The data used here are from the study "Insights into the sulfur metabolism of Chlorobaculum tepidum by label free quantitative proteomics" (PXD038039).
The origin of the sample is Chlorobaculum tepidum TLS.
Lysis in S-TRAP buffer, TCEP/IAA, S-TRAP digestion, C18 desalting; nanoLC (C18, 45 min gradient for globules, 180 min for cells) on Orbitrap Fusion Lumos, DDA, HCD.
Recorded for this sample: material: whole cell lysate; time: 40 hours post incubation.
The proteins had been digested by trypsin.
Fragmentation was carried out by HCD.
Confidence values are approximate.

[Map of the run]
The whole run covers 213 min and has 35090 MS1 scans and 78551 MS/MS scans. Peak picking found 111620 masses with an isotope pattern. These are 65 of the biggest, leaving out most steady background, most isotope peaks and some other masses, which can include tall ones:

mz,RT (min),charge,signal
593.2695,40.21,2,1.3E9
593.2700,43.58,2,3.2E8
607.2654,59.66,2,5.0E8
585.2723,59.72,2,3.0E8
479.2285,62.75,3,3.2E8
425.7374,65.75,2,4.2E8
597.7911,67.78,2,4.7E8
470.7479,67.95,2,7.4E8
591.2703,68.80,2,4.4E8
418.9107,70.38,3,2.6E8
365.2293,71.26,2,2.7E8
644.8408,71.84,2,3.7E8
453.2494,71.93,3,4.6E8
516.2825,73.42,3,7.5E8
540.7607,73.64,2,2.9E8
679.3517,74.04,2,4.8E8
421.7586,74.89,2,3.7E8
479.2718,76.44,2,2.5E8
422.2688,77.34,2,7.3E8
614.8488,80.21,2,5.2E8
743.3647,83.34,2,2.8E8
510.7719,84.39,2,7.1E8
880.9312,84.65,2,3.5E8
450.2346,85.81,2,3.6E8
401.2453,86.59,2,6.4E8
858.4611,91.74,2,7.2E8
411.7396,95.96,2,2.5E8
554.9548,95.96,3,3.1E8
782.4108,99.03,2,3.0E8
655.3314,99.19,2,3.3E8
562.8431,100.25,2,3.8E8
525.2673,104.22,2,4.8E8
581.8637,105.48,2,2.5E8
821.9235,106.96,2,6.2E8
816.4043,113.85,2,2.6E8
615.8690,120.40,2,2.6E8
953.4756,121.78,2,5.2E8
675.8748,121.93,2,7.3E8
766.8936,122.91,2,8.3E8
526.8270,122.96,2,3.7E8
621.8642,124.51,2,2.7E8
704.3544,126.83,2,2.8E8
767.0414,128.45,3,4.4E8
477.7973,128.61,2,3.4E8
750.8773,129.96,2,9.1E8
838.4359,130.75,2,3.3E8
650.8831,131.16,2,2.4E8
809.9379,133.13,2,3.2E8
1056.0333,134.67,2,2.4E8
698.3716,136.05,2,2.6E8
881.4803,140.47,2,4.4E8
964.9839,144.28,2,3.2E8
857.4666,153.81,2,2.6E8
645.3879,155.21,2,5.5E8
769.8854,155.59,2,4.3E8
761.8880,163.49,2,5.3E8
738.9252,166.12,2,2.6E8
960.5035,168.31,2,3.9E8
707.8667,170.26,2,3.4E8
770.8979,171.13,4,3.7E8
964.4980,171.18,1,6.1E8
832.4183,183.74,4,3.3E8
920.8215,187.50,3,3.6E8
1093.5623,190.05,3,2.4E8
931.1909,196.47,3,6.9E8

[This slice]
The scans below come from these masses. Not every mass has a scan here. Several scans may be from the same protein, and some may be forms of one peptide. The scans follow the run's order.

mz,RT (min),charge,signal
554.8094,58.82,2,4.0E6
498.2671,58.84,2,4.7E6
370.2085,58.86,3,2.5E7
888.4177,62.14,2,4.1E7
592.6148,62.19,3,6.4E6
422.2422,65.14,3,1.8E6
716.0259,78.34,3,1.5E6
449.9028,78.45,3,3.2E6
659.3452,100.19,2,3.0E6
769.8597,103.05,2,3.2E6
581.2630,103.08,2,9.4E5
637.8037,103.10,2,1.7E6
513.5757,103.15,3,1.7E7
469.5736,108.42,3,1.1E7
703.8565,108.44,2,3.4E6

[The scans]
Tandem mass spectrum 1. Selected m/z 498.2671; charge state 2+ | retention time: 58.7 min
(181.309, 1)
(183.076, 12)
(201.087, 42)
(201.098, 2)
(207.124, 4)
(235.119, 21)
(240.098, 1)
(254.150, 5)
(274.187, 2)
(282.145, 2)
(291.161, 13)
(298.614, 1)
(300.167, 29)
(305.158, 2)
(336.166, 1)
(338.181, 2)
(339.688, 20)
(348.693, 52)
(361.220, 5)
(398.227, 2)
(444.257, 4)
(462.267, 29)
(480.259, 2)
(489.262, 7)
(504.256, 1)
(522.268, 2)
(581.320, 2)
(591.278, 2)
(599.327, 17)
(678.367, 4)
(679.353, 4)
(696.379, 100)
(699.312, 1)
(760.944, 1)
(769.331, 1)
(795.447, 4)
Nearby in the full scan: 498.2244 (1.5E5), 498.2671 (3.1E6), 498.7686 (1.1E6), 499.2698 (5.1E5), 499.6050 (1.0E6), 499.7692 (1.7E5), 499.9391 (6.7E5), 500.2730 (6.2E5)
Annotated peaks:
b2-18: 183.076
b2: 201.087
int PH-28: 207.124
int PH: 235.119
y2: 274.187
b3-18: 282.145
y5-18^2: 291.161
y5^2: 300.167
int PHT: 336.166
y6-18^2: 339.688
y6^2: 348.693
y3: 361.220
y7^2: 398.227
y4-18: 444.257
y4: 462.267
prec-18^2: 489.262
int PHTSV: 522.268
y5-18: 581.320
y5: 599.327
y6-18: 678.367
y6-17: 679.353
y6: 696.379
y7: 795.447
Putative IDs:
1. EAVPHTSVR (confidence 0.99)
Source protein: DnaK suppressor protein, putative (CT0312, Q8KFL4)

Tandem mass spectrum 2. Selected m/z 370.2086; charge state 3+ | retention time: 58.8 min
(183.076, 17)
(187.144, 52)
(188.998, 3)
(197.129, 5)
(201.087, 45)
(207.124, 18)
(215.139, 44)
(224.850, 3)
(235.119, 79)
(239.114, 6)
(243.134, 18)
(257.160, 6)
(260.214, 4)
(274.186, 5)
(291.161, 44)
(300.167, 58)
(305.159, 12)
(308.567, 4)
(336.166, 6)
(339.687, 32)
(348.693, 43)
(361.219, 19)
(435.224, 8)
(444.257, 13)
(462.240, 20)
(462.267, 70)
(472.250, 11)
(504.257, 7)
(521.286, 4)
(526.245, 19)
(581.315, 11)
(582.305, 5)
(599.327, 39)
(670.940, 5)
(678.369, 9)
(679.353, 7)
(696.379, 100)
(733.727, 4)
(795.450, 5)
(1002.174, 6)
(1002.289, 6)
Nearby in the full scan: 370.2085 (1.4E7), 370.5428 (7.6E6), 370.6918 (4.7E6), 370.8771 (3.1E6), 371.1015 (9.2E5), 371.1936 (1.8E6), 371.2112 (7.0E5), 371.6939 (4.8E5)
Against scan 1, the neutral mass is about 113.08 Da heavier. The two peak together, so the shorter may have broken off the longer in the ion source. Shared peaks include scan 1's y2, y3, y4, y5, y5^2, y6, y6^2 and y7.
Annotated peaks:
int EA-18: 183.076
int VP: 197.129
int EA: 201.087
int PH-28: 207.124
a2: 215.139
int PH: 235.119
int HT: 239.114
b2: 243.134
y2-17: 257.160
y2: 274.186
y5-18^2: 291.161
y5^2: 300.167
int PHT: 336.166
y6-18^2: 339.687
y6^2: 348.693
y3: 361.219
y4-18: 444.257
y4: 462.267
y5-18: 581.315
y5-17: 582.305
y5: 599.327
y6-18: 678.369
y6-17: 679.353
y6: 696.379
y7: 795.450
Putative IDs:
1. LEAVPHTSVR (confidence 0.99)
Source protein: DnaK suppressor protein, putative (CT0312, Q8KFL4)

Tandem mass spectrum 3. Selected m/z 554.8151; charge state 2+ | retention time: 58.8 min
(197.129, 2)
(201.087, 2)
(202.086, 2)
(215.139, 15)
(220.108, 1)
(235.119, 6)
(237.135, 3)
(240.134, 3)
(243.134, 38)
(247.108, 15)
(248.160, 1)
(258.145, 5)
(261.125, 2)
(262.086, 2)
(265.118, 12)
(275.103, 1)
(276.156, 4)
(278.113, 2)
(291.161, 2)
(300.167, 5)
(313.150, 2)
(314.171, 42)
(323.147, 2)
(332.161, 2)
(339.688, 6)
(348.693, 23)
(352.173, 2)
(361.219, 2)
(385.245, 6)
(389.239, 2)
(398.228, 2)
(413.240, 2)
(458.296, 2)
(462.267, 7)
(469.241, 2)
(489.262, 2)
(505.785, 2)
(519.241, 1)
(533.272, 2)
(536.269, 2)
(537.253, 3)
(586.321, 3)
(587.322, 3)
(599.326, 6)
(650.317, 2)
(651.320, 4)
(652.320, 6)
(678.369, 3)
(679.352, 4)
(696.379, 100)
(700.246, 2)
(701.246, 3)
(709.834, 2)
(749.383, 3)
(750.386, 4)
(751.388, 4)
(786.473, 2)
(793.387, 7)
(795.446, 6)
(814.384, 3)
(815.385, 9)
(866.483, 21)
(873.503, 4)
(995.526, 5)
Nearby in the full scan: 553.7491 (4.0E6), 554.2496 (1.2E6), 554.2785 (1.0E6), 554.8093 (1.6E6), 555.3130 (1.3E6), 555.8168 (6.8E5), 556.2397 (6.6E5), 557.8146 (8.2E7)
Same neutral mass as scan 2, in a different charge state and at about the same time. The peaks in common include scan 2's b2, y3, y4, y5, y5^2, y6, y6^2 and y7.
Annotated peaks:
int VP: 197.129
int EA: 201.087
a2: 215.139
int PH: 235.119
b2: 243.134
y5-18^2: 291.161
y5^2: 300.167
b3: 314.171
y6-18^2: 339.688
y6^2: 348.693
y3: 361.219
a4: 385.245
y7^2: 398.228
b4: 413.240
y4: 462.267
y9-18^2: 489.262
y5: 599.326
y6-18: 678.369
y6-17: 679.352
y6: 696.379
y7: 795.446
y8: 866.483
y9: 995.526
Putative IDs:
1. LEAVPHTSVR (confidence 0.90)
Source protein: DnaK suppressor protein, putative (CT0312, Q8KFL4)

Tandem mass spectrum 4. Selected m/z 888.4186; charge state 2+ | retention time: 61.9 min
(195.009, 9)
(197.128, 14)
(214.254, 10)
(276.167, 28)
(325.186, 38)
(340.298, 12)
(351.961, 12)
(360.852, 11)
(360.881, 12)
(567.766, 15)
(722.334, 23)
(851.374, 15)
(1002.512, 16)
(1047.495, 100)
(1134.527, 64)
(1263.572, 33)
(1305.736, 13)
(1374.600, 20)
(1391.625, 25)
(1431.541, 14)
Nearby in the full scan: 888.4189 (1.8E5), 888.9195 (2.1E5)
Annotated peaks:
int PV: 197.128
y2: 276.167
int PVQ: 325.186
y10^2: 567.766
y6: 722.334
y7: 851.374
y9: 1047.495
y10: 1134.527
y11: 1263.572
y12-17: 1374.600
y12: 1391.625
Putative IDs:
1. TSPVQESPVESTEETR (confidence 0.90)
Source protein: DnaK suppressor protein, putative (CT0312, Q8KFL4)

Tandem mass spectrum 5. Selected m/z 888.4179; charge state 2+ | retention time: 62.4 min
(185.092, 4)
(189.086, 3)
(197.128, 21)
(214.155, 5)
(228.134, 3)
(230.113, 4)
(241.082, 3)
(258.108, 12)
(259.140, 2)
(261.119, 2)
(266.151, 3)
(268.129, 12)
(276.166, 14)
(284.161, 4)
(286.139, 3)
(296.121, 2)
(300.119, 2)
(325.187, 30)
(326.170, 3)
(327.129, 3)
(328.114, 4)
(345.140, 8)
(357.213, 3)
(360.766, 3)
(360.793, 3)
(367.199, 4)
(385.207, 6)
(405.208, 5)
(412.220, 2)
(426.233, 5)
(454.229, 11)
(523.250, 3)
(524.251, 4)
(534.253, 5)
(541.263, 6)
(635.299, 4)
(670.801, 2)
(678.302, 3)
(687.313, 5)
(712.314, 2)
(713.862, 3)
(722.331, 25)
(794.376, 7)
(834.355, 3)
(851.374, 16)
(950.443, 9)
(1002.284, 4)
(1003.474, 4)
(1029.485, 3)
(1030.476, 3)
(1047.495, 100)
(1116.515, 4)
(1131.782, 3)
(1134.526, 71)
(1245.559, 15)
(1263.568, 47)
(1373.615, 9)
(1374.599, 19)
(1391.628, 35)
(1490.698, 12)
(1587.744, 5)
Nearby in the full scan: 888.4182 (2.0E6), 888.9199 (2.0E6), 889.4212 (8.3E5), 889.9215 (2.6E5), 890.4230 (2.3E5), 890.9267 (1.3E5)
The same precursor as scan 4. The peaks in common include that scan's y2, y6, y7, y9, y10, y11 and y12.
Annotated peaks:
int SP: 185.092
b2: 189.086
int PV: 197.128
int VQ: 228.134
int QE-28: 230.113
int QE: 258.108
y2-17: 259.140
int SPV-18: 266.151
b3-18: 268.129
y2: 276.166
int SPV: 284.161
b3: 286.139
int PVQ: 325.187
int PVE: 326.170
int QES-18: 327.129
int QES: 345.140
a4: 357.213
b4-18: 367.199
b4: 385.207
y3: 405.208
int SPVQ: 412.220
int PVQE: 454.229
y9^2: 524.251
y4: 534.253
int PVQES: 541.263
y5: 635.299
y12-18^2: 687.313
b7-17: 712.314
y6: 722.331
y14^2: 794.376
y7-17: 834.355
y7: 851.374
y8: 950.443
y9-18: 1029.485
y9-17: 1030.476
y9: 1047.495
y10-18: 1116.515
y10: 1134.526
y11-18: 1245.559
y11: 1263.568
y12-18: 1373.615
y12-17: 1374.599
y12: 1391.628
y13: 1490.698
y14: 1587.744
Putative IDs:
1. TSPVQESPVESTEETR (confidence 0.99)
Source protein: DnaK suppressor protein, putative (CT0312, Q8KFL4)

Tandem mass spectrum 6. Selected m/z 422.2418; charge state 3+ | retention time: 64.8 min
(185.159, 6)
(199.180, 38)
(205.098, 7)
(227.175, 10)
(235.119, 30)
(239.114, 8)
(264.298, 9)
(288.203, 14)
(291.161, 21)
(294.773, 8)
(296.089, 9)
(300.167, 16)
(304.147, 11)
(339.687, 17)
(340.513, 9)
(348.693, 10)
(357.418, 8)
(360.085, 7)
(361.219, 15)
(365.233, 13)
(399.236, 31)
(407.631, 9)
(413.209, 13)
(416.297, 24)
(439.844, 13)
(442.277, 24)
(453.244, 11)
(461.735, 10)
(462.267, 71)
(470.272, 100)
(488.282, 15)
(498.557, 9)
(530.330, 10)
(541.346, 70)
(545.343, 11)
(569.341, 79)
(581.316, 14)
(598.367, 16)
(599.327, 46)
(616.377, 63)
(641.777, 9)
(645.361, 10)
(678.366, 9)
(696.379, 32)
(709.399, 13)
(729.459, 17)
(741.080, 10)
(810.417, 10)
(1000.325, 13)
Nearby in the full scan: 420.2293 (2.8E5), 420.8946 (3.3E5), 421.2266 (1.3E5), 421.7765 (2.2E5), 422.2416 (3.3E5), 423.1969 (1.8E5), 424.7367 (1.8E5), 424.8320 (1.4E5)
Compared with scan 3, this peptide measures about 156.09 Da heavier. The peaks in common include scan 3's y3, y4, y5, y5^2, y6 and y6^2. Moved by the same mass: that scan's b4 to 569.341 (b5 here).
Annotated peaks:
int PH: 235.119
int HT: 239.114
y5-18^2: 291.161
y5^2: 300.167
y6-18^2: 339.687
y6^2: 348.693
y3: 361.219
b3: 399.236
a4: 442.277
b4-17: 453.244
y4: 462.267
b4: 470.272
a5: 541.346
b5: 569.341
y5-18: 581.316
y5: 599.327
y6-18: 678.366
y6: 696.379
Putative IDs:
1. RLEAVPHTSVR (confidence 0.99)
Source protein: DnaK suppressor protein, putative (CT0312, Q8KFL4)

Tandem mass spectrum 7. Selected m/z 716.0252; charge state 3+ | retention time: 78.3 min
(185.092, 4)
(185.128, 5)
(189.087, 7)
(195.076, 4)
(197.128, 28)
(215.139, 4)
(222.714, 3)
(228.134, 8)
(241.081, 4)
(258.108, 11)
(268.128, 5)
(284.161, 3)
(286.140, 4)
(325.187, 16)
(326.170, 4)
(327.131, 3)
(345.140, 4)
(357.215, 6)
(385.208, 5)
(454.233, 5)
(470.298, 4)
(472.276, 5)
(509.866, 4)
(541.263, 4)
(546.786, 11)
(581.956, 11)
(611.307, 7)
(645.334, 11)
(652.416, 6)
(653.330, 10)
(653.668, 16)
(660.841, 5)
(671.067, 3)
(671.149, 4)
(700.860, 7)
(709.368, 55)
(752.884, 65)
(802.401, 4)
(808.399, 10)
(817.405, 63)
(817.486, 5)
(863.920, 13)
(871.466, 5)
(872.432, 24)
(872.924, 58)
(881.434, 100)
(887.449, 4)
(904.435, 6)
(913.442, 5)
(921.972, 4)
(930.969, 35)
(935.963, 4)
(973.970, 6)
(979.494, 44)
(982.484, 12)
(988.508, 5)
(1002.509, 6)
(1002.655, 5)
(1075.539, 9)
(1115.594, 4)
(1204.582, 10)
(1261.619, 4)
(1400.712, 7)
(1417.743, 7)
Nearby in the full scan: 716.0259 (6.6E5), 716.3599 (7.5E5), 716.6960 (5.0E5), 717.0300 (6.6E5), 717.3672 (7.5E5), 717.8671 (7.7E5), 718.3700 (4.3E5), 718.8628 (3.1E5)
Against scan 5, the neutral mass is about 370.23 Da heavier. The peaks in common include that scan's b2, b3 and b4. Moved by the same mass, divided by the ion's charge: that scan's y9^2 to 709.368 (y12^2 here), y14^2 to 979.494 (y17^2 here).
Annotated peaks:
int SP: 185.092
b2: 189.087
int PV: 197.128
int LT: 215.139
int VQ: 228.134
int QE: 258.108
b3-18: 268.128
int SPV: 284.161
b3: 286.140
int PVQ: 325.187
int PVE: 326.170
int QES-18: 327.131
int QES: 345.140
a4: 357.215
b4: 385.208
int PVQE: 454.233
int PVQES: 541.263
y9^2: 546.786
y10^2: 611.307
y17^3: 653.330
y17^3 isotope: 653.668
y11^2: 660.841
y12-17^2: 700.860
y12^2: 709.368
y13^2: 752.884
y14^2: 817.405
y15-18^2: 872.432
y15-17^2: 872.924
y15^2: 881.434
y16-18^2: 921.972
y16^2: 930.969
b17^2: 935.963
y17^2: 979.494
y8-17: 988.508
y9-17: 1075.539
y10-17: 1204.582
y12-17: 1400.712
Putative IDs:
1. TSPVQESPVESTEETRLTR (confidence 0.99)
Source protein: DnaK suppressor protein, putative (CT0312, Q8KFL4)

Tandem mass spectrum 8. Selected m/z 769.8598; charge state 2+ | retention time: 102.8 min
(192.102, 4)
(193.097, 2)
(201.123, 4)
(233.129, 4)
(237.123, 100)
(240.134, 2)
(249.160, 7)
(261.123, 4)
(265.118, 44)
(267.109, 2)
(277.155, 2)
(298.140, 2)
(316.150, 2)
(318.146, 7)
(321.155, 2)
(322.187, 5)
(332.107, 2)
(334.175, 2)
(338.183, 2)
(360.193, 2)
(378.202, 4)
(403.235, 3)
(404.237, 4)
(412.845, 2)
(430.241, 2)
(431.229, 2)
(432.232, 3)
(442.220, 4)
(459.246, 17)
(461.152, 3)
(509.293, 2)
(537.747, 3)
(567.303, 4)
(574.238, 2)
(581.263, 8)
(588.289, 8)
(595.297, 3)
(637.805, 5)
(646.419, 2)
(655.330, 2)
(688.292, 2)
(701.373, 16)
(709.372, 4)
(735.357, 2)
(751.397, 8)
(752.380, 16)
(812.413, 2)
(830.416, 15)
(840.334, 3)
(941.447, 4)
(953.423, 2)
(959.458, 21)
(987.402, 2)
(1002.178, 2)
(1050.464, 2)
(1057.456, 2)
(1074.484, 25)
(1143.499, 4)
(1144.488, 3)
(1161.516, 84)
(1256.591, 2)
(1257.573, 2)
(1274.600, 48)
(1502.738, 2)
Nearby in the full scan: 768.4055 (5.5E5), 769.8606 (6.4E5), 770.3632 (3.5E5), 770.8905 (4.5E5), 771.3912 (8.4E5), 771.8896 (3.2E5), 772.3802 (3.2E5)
Annotated peaks:
int LS: 201.123
a2: 237.123
int YL-28: 249.160
b2: 265.118
int EH: 267.109
int YL: 277.155
int LSD-18: 298.140
int LSD: 316.150
y2: 322.187
int SDE: 332.107
b3-18: 360.193
b3: 378.202
y3-17: 442.220
y3: 459.246
int SDEE: 461.152
y8^2: 537.747
y9^2: 581.263
y4: 588.289
y10^2: 637.805
y5: 701.373
y6-18: 812.413
y6: 830.416
y7-18: 941.447
y7: 959.458
y8-17: 1057.456
y8: 1074.484
y9-18: 1143.499
y9-17: 1144.488
y9: 1161.516
y10-18: 1256.591
y10-17: 1257.573
y10: 1274.600
Putative IDs:
1. TYLSDEELEHFR (confidence 0.99)
Source protein: DnaK suppressor protein, putative (CT0312, Q8KFL4)

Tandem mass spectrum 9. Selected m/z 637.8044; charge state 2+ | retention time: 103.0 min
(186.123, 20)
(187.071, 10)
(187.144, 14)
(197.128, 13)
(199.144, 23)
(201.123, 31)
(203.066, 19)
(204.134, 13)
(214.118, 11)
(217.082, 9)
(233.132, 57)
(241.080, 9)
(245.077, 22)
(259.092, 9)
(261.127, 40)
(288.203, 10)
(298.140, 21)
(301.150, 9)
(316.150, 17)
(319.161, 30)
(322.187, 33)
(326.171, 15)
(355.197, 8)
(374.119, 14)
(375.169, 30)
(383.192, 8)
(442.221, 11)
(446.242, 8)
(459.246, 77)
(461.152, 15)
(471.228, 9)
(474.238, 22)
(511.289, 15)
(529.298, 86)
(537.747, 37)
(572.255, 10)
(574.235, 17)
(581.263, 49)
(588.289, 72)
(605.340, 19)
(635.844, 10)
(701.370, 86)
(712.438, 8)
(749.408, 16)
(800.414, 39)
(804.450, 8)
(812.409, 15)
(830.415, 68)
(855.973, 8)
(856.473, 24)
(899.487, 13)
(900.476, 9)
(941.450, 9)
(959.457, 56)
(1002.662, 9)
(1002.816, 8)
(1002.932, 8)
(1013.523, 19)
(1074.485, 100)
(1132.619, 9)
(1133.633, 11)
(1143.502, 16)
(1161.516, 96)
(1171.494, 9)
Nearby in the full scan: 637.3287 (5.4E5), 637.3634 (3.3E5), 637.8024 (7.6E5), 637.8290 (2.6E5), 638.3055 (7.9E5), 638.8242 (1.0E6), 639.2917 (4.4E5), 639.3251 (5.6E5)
Relative to scan 8, this peptide measures about 264.11 Da lighter. The peaks in common include scan 8's y4, y5, y6, y7, y8, y8^2, y9 and y9^2.
Annotated peaks:
b2: 201.123
int SD: 203.066
int DE-28: 217.082
int EE-18: 241.080
int DE: 245.077
int EE: 259.092
b3-18: 298.140
b3: 316.150
y2: 322.187
int DEE: 374.119
y3-17: 442.221
y3: 459.246
int SDEE: 461.152
y7-18^2: 471.228
y8^2: 537.747
y9-18^2: 572.255
b5: 574.235
y9^2: 581.263
y4: 588.289
y5: 701.370
y6-18: 812.409
y6: 830.415
y7-18: 941.450
y7: 959.457
y8: 1074.485
y9-18: 1143.502
y9: 1161.516
Putative IDs:
1. LSDEELEHFR (confidence 0.99)
Source protein: DnaK suppressor protein, putative (CT0312, Q8KFL4)

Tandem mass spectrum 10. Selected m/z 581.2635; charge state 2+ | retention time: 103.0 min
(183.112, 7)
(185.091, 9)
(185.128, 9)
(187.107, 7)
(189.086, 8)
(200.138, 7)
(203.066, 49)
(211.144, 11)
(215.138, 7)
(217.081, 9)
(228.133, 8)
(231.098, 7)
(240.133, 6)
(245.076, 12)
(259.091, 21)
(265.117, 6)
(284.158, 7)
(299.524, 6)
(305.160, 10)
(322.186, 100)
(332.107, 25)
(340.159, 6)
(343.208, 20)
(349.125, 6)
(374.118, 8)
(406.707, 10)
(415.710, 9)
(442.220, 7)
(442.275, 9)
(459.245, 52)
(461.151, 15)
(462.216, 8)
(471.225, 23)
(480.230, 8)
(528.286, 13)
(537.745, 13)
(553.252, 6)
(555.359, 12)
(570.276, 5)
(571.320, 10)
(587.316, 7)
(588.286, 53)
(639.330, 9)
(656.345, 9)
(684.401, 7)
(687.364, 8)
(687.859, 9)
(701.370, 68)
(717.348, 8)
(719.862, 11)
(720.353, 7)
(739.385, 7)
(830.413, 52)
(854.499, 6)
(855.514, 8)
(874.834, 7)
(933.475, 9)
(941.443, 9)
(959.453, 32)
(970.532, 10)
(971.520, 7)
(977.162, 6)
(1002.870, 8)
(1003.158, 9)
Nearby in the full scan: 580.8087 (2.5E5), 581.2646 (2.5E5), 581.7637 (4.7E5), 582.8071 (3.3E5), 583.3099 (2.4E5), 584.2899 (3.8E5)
Against scan 9, the neutral mass is about 113.08 Da lighter. The two peak together, so the shorter may have broken off the longer in the ion source. Shared peaks include that scan's y2, y3, y4, y5, y6, y7 and y8^2. Shifted by that mass: scan 9's b3 to 203.066 (b2 here), b5 to 461.151 (b4 here).
Annotated peaks:
b2: 203.066
int DE-28: 217.081
int EE-28: 231.098
int DE: 245.076
int EE: 259.091
y2-17: 305.160
y2: 322.186
b3: 332.107
int DEE: 374.118
y6-18^2: 406.707
y6^2: 415.710
y3-17: 442.220
y3: 459.245
b4: 461.151
y7-18^2: 471.225
y7^2: 480.230
y8^2: 537.745
y4-18: 570.276
y4: 588.286
y5: 701.370
y6: 830.413
y7-18: 941.443
y7: 959.453
Putative IDs:
1. SDEELEHFR (confidence 0.99)
Source protein: DnaK suppressor protein, putative (CT0312, Q8KFL4)

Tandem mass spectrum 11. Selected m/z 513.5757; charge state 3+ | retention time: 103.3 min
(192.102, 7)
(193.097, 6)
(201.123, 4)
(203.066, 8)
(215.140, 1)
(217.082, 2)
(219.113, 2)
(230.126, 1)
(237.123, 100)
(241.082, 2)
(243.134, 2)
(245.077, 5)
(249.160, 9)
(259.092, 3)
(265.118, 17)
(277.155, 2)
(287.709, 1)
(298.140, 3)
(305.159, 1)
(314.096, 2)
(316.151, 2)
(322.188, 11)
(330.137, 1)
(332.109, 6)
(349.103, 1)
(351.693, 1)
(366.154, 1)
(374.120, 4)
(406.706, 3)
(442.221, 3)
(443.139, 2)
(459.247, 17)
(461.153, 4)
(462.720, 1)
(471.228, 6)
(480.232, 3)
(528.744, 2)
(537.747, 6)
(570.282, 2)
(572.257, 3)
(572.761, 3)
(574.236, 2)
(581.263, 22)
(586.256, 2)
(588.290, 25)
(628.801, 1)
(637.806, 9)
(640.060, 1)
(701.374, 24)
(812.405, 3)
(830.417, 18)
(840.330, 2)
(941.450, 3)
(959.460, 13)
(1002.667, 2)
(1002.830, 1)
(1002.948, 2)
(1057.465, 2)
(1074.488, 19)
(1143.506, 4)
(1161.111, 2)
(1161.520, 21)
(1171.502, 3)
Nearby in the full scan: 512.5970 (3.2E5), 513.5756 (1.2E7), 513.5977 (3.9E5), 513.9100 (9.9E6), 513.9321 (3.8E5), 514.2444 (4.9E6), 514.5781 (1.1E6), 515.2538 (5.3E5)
Same neutral mass as scan 8, in a different charge state. The peaks in common include that scan's y5, y6, y7, y8, y8^2, y9, y9^2 and y10^2.
Annotated peaks:
int LS: 201.123
int SD: 203.066
int EL-28: 215.140
int DE-28: 217.082
y3^2: 230.126
a2: 237.123
int EE-18: 241.082
int EL: 243.134
int DE: 245.077
int YL-28: 249.160
int EE: 259.092
b2: 265.118
int YL: 277.155
int LSD-18: 298.140
y2-17: 305.159
int SDE-18: 314.096
int LSD: 316.151
y2: 322.188
int SDE: 332.109
int DEE: 374.120
y6-18^2: 406.706
y3-17: 442.221
y3: 459.247
int SDEE: 461.153
y7-18^2: 471.228
y7^2: 480.232
y8-18^2: 528.744
y8^2: 537.747
y4-18: 570.282
y9-18^2: 572.257
y9-18^2 isotope: 572.761
y9^2: 581.263
y4: 588.290
y10-18^2: 628.801
y10^2: 637.806
y5: 701.374
y6-18: 812.405
y6: 830.417
y7-18: 941.450
y7: 959.460
y8-17: 1057.465
y8: 1074.488
y9-18: 1143.506
y9: 1161.520
Putative IDs:
1. TYLSDEELEHFR (confidence 0.99)
Source protein: DnaK suppressor protein, putative (CT0312, Q8KFL4)

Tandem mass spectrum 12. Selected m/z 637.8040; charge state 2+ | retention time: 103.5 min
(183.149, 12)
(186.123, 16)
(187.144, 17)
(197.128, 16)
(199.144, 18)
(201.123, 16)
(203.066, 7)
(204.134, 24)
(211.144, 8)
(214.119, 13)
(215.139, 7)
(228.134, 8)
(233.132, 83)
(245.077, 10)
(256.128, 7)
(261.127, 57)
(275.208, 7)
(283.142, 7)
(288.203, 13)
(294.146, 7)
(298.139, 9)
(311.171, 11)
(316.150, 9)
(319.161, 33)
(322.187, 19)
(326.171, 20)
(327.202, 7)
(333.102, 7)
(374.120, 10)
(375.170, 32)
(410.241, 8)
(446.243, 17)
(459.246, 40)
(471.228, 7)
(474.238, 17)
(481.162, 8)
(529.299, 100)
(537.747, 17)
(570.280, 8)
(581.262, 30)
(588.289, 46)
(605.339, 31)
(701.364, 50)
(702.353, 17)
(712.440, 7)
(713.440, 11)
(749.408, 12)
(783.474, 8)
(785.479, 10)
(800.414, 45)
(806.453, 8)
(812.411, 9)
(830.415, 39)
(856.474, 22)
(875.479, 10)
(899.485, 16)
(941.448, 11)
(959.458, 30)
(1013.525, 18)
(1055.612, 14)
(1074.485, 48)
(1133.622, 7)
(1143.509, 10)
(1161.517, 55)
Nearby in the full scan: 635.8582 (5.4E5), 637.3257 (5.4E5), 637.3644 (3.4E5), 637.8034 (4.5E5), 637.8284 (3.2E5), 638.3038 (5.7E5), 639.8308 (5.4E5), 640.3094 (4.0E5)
Same precursor as scan 9. The peaks in common include scan 9's y3, y4, y6, y7, y8, y8^2, y9 and y9^2.
Annotated peaks:
b2: 201.123
b3-18: 298.139
b3: 316.150
y2: 322.187
int DEE: 374.120
y3: 459.246
y7-18^2: 471.228
y8^2: 537.747
y4-18: 570.280
y9^2: 581.262
y4: 588.289
y6-18: 812.411
y6: 830.415
y7-18: 941.448
y7: 959.458
y8: 1074.485
y9-18: 1143.509
y9: 1161.517
Putative IDs:
1. LSDEELEHFR (confidence 0.99)
Source protein: DnaK suppressor protein, putative (CT0312, Q8KFL4)

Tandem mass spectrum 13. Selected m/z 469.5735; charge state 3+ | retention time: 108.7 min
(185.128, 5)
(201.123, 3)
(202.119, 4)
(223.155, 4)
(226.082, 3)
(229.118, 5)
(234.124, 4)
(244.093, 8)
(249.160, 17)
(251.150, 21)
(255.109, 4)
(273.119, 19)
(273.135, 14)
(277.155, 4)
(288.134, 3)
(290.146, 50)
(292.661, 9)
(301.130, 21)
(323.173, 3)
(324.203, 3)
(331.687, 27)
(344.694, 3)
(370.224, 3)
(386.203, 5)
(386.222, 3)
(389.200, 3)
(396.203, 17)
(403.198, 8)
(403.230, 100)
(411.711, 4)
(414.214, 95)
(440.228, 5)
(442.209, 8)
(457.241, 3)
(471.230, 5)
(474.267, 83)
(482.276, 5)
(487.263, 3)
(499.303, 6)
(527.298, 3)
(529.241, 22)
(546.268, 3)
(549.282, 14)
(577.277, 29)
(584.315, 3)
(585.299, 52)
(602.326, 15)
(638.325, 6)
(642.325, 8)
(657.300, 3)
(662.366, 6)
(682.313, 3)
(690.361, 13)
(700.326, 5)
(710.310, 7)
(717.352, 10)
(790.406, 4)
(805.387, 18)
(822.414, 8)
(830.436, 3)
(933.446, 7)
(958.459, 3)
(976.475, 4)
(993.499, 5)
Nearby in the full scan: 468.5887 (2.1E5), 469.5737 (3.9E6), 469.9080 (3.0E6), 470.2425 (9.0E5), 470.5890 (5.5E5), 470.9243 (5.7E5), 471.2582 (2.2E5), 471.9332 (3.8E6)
Annotated peaks:
int AL: 185.128
int ID-28: 201.123
y3^2: 202.119
int LH-28: 223.155
int ID: 229.118
int DQ: 244.093
a2: 249.160
int LH: 251.150
y2-17: 273.119
int HY-28: 273.135
b2: 277.155
y2: 290.146
y5-18^2: 292.661
int HY: 301.130
y3-17: 386.203
a3: 386.222
b3-18: 396.203
b6^2: 403.198
y3: 403.230
b3: 414.214
y4-17: 457.241
y4: 474.267
int LHYI: 527.298
int HYID: 529.241
a4: 549.282
b4: 577.277
y5-18: 584.315
y5-17: 585.299
y5: 602.326
a5: 662.366
b5: 690.361
y6-17: 700.326
y6: 717.352
b6: 805.387
y7: 830.436
b7: 933.446
y8-17: 976.475
y8: 993.499
Putative IDs:
1. YLHYIDQALDR (confidence 0.99)
Source protein: DnaK suppressor protein, putative (CT0312, Q8KFL4)

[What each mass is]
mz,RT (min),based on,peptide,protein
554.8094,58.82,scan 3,LEAVPHTSVR,"DnaK suppressor protein, putative (Q8KFL4)"
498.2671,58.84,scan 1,EAVPHTSVR,"DnaK suppressor protein, putative (Q8KFL4)"
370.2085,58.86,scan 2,LEAVPHTSVR,"DnaK suppressor protein, putative (Q8KFL4)"
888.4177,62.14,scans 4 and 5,TSPVQESPVESTEETR,"DnaK suppressor protein, putative (Q8KFL4)"
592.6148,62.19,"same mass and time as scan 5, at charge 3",TSPVQESPVESTEETR,"DnaK suppressor protein, putative (Q8KFL4)"
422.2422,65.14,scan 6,RLEAVPHTSVR,"DnaK suppressor protein, putative (Q8KFL4)"
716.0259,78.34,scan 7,TSPVQESPVESTEETRLTR,"DnaK suppressor protein, putative (Q8KFL4)"
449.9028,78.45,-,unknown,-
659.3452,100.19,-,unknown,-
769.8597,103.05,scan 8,TYLSDEELEHFR,"DnaK suppressor protein, putative (Q8KFL4)"
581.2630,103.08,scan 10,SDEELEHFR,"DnaK suppressor protein, putative (Q8KFL4)"
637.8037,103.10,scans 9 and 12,LSDEELEHFR,"DnaK suppressor protein, putative (Q8KFL4)"
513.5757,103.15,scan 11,TYLSDEELEHFR,"DnaK suppressor protein, putative (Q8KFL4)"
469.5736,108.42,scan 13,YLHYIDQALDR,"DnaK suppressor protein, putative (Q8KFL4)"
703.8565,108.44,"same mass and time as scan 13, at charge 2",YLHYIDQALDR,"DnaK suppressor protein, putative (Q8KFL4)"

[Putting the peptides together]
- Scans 1, 2, 3, 4, 5, 6, 7, 8, 9, 10, 11, 12 and 13: 9 peptides of DnaK suppressor protein, putative (CT0312, Q8KFL4). These scans cover residues 8-38, 99-109 and 129-139 of its 147 residues.